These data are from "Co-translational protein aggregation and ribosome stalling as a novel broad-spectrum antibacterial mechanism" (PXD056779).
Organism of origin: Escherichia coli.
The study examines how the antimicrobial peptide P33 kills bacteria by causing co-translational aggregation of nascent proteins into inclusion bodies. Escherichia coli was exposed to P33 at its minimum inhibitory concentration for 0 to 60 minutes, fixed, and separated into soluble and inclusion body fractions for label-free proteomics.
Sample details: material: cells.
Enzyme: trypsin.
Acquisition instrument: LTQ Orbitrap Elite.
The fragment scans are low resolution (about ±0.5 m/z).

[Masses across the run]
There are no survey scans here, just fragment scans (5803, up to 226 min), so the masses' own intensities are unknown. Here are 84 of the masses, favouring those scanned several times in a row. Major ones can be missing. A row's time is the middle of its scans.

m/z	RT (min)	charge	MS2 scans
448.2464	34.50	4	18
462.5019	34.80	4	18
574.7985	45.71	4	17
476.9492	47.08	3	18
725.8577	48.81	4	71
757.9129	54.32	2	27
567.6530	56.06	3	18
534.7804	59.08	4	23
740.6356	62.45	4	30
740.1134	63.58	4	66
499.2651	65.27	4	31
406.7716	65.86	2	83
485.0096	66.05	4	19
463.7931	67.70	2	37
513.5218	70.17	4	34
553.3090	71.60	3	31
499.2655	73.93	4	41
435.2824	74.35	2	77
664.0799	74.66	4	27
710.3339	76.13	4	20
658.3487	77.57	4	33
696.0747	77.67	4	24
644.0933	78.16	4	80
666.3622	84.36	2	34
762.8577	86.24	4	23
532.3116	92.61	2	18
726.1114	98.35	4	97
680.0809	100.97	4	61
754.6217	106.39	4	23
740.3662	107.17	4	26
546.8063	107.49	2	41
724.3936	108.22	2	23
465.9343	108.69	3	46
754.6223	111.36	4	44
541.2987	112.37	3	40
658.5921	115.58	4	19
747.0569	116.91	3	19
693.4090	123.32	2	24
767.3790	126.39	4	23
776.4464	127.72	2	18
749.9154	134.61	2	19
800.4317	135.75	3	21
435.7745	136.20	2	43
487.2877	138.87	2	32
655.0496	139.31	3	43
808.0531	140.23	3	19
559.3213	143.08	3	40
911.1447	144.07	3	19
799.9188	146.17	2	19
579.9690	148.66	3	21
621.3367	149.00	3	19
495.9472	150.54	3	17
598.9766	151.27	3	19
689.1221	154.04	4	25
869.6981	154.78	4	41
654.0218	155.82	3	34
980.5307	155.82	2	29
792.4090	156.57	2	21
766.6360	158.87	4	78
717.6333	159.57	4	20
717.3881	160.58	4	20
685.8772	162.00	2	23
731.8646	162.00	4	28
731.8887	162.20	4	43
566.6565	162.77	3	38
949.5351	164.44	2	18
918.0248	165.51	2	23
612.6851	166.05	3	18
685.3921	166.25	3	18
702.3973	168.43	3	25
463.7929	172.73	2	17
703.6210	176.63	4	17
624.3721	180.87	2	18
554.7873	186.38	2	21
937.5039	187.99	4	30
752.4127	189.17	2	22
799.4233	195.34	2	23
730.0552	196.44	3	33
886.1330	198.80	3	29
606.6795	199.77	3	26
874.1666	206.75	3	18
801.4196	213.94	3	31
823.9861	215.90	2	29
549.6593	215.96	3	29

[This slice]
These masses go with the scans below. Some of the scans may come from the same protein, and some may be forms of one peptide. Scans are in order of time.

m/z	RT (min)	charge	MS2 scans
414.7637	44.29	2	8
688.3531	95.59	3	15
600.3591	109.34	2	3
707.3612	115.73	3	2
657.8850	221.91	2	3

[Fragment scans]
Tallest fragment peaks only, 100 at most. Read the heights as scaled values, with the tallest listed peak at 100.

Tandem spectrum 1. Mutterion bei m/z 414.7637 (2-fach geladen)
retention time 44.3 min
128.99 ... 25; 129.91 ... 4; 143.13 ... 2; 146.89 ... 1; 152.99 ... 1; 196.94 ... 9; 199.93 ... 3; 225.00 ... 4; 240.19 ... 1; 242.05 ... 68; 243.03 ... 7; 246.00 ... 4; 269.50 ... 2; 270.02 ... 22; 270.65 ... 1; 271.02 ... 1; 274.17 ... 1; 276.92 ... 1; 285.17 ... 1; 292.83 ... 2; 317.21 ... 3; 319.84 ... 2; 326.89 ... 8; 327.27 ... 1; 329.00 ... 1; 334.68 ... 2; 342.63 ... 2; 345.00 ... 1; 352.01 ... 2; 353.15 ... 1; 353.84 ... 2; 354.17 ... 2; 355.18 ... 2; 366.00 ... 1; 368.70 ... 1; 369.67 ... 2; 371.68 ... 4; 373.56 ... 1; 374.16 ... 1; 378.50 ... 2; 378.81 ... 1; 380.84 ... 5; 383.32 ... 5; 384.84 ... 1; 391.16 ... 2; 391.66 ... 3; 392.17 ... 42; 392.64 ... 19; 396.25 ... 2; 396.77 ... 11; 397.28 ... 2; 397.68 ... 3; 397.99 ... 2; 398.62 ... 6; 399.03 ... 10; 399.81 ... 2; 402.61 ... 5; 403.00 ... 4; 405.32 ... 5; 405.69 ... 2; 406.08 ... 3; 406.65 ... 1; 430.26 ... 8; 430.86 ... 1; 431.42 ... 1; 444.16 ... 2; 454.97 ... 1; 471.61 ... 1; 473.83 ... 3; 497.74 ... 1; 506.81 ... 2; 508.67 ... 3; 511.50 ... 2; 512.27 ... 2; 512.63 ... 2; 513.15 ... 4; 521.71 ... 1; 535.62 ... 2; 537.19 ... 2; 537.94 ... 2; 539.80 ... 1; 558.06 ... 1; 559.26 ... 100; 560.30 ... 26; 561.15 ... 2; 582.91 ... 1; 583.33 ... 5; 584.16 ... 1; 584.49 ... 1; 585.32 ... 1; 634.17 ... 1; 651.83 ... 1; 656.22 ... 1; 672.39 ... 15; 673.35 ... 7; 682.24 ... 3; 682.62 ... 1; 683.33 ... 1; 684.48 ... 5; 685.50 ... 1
Candidate: GVLQ(deam)LAVK
Match probability: 98%
Also possible: none found
Fragment annotation: 559.26 y5; 242.05 a3; 560.30 y5 13C; 128.99 a2 or y1-H2O; 270.02 b3; 672.39 y6; 399.03 b4; 430.26 y4; 673.35 y6 13C; 583.33 b6; 317.21 y3; 584.16 b6 13C

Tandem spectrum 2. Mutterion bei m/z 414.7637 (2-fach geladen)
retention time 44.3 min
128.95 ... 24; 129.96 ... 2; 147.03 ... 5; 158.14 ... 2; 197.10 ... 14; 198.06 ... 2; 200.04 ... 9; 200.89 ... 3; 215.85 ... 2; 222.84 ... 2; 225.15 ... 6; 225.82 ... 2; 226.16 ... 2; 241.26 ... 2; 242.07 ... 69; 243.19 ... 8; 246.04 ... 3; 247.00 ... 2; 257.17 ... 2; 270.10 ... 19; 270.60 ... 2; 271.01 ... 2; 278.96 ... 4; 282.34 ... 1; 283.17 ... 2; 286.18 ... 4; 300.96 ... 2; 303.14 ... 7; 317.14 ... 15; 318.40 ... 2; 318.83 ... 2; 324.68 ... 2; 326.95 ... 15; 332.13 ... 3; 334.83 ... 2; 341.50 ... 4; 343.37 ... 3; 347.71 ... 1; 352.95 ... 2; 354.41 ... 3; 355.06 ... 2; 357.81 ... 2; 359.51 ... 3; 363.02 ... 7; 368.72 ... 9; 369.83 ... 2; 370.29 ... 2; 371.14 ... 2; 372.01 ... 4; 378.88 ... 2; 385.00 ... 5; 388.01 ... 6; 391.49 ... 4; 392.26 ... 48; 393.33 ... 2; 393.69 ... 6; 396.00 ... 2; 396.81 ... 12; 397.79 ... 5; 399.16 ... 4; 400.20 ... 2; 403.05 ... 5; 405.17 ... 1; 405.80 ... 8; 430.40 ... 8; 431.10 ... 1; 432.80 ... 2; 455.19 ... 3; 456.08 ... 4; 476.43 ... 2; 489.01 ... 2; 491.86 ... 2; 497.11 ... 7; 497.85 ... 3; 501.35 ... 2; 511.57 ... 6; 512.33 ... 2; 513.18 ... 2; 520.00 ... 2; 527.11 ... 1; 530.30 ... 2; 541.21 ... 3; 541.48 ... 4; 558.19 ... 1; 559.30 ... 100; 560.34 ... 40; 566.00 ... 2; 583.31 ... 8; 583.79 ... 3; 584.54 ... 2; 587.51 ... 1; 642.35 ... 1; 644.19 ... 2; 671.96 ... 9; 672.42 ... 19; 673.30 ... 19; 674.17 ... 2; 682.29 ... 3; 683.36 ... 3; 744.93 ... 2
Same precursor as scan 1 and at about the same time. Recurring here: that scan's b3, b4, b6, y3, y5 and y6.
Candidate: GVLQ(deam)LAVK
Match probability: 99%
Also possible: none found
Fragment annotation: 559.30 y5; 242.07 a3; 560.34 y5 13C; 128.95 a2 or y1-H2O; 672.42 y6; 270.10 b3; 317.14 y3; 583.31 b6; 147.03 y1; 399.16 b4; 682.29 b7

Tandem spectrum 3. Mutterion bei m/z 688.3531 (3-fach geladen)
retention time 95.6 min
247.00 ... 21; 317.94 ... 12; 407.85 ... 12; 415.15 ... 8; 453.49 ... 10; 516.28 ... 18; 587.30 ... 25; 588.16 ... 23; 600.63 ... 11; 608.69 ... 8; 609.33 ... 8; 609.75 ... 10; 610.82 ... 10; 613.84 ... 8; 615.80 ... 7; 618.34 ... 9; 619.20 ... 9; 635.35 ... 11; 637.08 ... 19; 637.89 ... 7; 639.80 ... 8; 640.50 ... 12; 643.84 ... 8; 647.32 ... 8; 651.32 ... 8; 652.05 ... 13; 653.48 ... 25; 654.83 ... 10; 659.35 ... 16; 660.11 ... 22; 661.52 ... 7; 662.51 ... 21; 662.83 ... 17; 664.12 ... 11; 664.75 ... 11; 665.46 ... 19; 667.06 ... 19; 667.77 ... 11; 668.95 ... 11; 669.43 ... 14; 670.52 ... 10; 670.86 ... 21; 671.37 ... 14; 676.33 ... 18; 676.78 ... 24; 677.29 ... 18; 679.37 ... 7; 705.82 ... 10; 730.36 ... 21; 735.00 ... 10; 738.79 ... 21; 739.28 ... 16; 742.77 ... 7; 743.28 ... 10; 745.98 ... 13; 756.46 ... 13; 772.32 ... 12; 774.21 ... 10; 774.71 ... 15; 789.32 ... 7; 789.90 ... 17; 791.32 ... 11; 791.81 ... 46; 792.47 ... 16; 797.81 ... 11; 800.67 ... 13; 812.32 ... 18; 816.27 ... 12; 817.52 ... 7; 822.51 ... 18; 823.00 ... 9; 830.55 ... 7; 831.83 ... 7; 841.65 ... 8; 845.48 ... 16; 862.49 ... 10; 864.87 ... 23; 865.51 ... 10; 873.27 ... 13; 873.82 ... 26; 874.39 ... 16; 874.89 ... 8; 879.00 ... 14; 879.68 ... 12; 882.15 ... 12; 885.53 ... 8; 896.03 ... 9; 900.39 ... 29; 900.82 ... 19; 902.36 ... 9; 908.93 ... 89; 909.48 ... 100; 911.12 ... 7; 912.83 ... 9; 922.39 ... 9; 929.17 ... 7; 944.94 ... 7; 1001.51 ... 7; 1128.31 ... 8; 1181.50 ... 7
Candidate: VFAYATHPIFSGNAANNLR
Match probability: 99%
Also possible: none found
Fragment annotation: 908.93 y17++; 791.81 y15++; 587.30 y5; 247.00 b2; 738.79 b14++; 516.28 y4; 774.71 b15++; 756.46 y14++; 772.32 y7; 635.35 b6-H2O; 705.82 y13++; 415.15 y8++; 944.94 b18++

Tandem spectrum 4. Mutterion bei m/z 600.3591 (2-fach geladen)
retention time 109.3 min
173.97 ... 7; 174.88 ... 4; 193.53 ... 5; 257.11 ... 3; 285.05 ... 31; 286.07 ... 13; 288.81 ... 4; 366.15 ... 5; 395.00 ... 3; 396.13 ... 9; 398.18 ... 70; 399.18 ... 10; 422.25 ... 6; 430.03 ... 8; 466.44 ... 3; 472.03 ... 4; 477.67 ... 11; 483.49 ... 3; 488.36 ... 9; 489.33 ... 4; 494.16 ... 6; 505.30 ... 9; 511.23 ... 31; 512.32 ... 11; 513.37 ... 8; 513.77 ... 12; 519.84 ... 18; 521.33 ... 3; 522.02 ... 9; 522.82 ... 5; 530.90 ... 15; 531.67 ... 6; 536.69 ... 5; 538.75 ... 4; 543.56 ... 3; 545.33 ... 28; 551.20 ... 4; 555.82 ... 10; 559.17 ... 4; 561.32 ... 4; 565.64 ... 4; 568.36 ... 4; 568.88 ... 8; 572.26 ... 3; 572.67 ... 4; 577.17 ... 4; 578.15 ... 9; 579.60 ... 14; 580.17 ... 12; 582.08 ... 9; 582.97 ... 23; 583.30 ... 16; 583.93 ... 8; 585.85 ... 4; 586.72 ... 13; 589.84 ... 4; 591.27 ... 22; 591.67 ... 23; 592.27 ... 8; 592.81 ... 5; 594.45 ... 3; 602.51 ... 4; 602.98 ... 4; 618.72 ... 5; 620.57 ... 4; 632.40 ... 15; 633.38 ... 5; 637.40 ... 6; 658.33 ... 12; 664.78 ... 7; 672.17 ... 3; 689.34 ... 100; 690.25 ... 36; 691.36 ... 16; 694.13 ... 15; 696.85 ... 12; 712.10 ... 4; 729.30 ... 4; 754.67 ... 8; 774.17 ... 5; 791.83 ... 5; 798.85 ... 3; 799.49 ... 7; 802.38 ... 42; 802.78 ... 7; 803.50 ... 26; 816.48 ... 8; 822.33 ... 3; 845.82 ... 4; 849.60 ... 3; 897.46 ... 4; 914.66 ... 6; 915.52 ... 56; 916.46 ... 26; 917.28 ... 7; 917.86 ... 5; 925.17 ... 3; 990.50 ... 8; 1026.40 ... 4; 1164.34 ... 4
Candidate: (cam)-VQLLGSGSILR
Match probability: 85%
Also possible: none found
Fragment annotation: 689.34 y7; 398.18 b3; 915.52 y9; 802.38 y8; 690.25 y7 13C; 285.05 b2; 511.23 b4; 545.33 y5; 916.46 y9 13C; 591.27 p-H2O++; 632.40 y6; 512.32 b4 13C; 399.18 b3 13C; 488.36 y4; 799.49 b8; 637.40 b6-H2O; 494.16 b4-NH3; 633.38 y6 13C; 551.20 b5-NH3; 568.36 b5; 897.46 y9-H2O; 257.11 a2

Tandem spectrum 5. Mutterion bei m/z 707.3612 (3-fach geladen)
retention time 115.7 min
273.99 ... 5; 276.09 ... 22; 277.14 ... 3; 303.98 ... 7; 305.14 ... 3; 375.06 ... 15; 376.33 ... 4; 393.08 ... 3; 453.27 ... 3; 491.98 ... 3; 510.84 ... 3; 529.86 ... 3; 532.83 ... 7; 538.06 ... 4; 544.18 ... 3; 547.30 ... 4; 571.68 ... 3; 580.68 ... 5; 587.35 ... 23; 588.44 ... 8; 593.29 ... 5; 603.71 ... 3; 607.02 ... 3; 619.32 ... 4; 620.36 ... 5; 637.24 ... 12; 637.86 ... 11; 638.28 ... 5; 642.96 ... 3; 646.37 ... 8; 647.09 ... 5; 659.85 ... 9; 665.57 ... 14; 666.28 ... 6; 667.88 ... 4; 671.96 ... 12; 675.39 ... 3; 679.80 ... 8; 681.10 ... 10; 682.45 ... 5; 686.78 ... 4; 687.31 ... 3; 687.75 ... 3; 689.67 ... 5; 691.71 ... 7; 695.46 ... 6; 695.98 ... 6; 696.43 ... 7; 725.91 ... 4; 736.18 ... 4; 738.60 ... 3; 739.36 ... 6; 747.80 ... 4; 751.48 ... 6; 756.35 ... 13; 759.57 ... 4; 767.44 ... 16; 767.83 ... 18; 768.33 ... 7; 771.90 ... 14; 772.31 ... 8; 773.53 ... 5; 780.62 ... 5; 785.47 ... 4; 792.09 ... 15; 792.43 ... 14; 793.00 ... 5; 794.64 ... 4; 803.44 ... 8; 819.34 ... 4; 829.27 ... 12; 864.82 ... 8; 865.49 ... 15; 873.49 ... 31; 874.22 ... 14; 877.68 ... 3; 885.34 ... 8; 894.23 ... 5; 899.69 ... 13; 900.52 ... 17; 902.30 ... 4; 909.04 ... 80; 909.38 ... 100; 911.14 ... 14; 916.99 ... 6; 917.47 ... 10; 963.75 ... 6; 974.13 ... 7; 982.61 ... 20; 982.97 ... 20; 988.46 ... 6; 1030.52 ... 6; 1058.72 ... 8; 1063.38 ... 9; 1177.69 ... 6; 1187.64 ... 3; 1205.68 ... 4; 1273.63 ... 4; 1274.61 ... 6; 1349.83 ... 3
Compared with scan 3, the neutral mass is about 57.02 Da heavier. Recurring here: scan 3's y5, y7, y14++, y15++ and y17++. Moved by the same mass: scan 3's b2 to 303.98.
Candidate: (cam)-VFAYATHPIFSGNAANNLR
Match probability: 90%
Also possible: none found
Fragment annotation: 909.38 y17++; 873.49 y16++; 587.35 y5; 276.09 a2; 982.61 y18++; 767.83 b14++; 375.06 b3; 792.09 y15++; 756.35 y14++; 829.27 y8; 637.24 y12++ or b11-H2O++; 1063.38 y10; 588.44 y5 13C; 772.31 y7; 303.98 b2; 538.06 b4; 1273.63 y12

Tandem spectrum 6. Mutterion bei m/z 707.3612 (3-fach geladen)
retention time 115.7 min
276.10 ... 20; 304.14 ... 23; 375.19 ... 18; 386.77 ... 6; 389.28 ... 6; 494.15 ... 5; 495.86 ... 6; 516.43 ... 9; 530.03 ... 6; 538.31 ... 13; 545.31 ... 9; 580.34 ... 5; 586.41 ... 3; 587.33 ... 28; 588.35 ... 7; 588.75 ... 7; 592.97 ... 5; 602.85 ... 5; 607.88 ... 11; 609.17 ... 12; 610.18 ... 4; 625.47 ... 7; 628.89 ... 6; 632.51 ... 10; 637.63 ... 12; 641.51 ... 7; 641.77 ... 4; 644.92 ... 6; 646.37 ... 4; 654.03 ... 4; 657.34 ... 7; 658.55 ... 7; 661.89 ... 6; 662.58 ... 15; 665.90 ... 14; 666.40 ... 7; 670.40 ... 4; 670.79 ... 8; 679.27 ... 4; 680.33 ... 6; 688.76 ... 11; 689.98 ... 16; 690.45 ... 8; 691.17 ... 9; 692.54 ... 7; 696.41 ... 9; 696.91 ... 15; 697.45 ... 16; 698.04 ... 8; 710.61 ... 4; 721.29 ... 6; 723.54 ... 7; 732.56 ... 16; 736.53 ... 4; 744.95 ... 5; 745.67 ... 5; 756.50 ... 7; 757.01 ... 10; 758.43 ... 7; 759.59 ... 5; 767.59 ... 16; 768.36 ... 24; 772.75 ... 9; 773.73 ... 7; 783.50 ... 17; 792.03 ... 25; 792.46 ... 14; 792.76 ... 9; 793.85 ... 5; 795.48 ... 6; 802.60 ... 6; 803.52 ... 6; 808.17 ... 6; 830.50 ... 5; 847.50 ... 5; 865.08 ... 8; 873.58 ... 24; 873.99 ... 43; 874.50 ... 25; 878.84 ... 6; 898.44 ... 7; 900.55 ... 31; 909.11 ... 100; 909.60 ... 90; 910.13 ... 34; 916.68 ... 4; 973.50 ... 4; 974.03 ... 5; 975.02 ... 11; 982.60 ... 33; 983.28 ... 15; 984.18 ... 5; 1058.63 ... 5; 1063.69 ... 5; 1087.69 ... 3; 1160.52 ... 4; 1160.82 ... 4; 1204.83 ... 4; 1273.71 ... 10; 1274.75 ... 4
Same precursor as scan 5 and at about the same time. The peaks in common include that scan's b14++, y5, y12, y14++, y15++, y16++, y17++ and y18++.
Candidate: (cam)-VFAYATHPIFSGNAANNLR
Match probability: 90%
Also possible: none found
Fragment annotation: 909.11 y17++; 982.60 y18++; 587.33 y5; 792.03 y15++; 873.58 y16++; 304.14 b2; 276.10 a2; 375.19 b3; 767.59 b14++; 696.91 y13-H2O++; 665.90 b12-H2O++; 538.31 b4; 637.63 y12++ or b11-H2O++; 609.17 b5; 1273.71 y12; 516.43 y4; 756.50 y14++; 588.35 y5 13C; 602.85 b10++; 847.50 b7; 1274.75 y12 13C; 646.37 b11++; 610.18 b5 13C

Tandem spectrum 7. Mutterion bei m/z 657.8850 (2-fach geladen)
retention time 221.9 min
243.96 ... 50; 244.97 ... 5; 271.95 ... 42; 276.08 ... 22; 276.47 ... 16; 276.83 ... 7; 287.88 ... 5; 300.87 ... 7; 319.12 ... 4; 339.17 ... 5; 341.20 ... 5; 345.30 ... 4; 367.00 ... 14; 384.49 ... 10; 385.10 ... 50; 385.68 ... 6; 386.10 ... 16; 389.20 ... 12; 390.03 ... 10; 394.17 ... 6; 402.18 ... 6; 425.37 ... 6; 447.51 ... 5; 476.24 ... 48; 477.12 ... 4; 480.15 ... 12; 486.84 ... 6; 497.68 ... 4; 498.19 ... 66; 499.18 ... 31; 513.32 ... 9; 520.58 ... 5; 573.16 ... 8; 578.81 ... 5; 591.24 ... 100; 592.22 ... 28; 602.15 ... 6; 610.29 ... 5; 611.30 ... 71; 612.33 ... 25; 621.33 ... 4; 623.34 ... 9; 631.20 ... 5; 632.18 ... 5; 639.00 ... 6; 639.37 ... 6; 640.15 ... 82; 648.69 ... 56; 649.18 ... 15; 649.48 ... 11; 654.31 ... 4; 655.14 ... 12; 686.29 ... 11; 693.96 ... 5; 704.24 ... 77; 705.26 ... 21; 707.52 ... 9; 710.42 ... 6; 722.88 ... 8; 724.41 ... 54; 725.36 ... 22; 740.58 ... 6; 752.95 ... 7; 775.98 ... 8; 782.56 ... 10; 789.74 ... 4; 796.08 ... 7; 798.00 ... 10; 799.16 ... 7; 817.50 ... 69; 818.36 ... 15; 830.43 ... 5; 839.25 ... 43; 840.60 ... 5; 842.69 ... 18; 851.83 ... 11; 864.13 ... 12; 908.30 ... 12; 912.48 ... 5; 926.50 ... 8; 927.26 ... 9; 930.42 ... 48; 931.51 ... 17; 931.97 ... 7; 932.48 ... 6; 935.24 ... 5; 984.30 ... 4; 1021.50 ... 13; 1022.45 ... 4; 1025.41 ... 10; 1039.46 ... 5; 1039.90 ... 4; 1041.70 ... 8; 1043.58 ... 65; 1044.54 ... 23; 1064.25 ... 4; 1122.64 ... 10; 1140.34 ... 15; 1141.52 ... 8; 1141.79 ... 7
Candidate: (cam)-DVIILLDSITR
Match probability: 75%
Also possible: none found
Fragment annotation: 591.24 y5; 704.24 y6; 611.30 b5; 817.50 y7; 498.19 b4; 1043.58 y9; 648.69 p-H2O++; 724.41 b6; 385.10 b3; 243.96 a2; 930.42 y8; 476.24 y4; 271.95 b2; 592.22 y5 13C; 612.33 b5 13C; 1044.54 y9 13C; 725.36 b6 13C; 276.08 y2; 705.26 y6 13C; 931.51 y8 13C; 818.36 y7 13C; 1021.50 b9-H2O; 480.15 b4-H2O; 389.20 y3; 686.29 y6-H2O; 1122.64 b10-H2O; 926.50 b8; 912.48 y8-H2O; 1039.46 b9; 1022.45 b9-H2O 13C; 477.12 y4 13C

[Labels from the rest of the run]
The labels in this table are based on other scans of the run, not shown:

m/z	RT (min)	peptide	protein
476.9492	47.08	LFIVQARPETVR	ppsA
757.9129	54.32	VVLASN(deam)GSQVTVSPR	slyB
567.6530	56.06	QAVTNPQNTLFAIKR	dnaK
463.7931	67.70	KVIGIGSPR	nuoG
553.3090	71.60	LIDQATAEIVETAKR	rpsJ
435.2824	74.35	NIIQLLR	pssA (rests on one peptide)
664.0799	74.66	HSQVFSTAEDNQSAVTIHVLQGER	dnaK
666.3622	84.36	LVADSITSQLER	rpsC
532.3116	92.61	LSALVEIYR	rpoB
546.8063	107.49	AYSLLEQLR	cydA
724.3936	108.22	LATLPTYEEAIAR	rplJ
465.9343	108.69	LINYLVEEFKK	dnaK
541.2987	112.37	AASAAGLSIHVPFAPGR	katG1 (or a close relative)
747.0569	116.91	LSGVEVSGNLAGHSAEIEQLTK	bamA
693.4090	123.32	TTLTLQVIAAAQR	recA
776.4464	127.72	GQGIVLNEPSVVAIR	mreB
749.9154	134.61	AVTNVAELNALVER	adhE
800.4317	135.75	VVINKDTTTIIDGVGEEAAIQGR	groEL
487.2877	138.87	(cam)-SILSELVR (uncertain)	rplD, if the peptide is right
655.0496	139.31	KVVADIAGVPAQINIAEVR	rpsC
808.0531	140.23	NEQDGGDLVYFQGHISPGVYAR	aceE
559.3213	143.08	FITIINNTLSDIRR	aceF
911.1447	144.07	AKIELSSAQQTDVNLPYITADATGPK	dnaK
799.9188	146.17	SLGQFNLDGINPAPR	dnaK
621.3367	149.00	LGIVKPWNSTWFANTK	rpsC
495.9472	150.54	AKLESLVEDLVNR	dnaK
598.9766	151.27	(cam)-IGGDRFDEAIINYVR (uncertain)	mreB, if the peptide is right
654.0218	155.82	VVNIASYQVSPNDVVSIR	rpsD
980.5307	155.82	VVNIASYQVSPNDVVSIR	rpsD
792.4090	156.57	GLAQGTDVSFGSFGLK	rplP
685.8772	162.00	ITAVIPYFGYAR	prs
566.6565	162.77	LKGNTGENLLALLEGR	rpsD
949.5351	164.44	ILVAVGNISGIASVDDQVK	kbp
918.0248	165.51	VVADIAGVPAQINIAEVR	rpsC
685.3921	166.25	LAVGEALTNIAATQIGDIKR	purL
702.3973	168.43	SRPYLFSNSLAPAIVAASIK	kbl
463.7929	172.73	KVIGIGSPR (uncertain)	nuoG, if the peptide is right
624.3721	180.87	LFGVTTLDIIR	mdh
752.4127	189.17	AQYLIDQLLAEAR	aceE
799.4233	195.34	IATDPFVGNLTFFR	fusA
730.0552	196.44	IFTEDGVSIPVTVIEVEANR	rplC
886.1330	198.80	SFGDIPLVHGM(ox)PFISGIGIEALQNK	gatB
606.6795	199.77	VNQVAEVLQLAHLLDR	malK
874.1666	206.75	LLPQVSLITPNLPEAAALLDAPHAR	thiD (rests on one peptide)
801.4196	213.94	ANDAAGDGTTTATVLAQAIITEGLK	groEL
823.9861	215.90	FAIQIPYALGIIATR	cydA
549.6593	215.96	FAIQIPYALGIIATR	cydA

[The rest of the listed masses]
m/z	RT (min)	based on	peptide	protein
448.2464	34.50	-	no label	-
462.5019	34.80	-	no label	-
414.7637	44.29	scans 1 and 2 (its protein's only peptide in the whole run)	GVLQ(deam)LAVK	gatC (rests on one peptide)
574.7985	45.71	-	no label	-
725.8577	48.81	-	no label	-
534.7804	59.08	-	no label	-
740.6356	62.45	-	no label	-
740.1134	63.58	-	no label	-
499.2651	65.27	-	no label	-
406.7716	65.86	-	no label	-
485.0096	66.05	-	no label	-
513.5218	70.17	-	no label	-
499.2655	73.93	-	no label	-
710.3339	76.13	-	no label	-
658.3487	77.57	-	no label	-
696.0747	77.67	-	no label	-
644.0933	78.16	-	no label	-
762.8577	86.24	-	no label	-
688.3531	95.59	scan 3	VFAYATHPIFSGNAANNLR	prs
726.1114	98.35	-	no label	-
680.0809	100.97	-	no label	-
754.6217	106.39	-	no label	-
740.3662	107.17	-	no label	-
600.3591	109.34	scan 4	(cam)-VQLLGSGSILR	aceE
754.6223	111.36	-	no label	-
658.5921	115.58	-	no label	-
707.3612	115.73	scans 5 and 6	(cam)-VFAYATHPIFSGNAANNLR	prs
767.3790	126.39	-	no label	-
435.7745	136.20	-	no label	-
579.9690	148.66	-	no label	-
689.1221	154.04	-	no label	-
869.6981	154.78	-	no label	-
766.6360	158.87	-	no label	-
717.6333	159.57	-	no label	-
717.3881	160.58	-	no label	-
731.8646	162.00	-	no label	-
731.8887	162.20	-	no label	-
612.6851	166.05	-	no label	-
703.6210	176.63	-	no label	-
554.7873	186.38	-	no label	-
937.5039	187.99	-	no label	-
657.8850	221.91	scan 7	(cam)-DVIILLDSITR (uncertain)	rho, if the peptide is right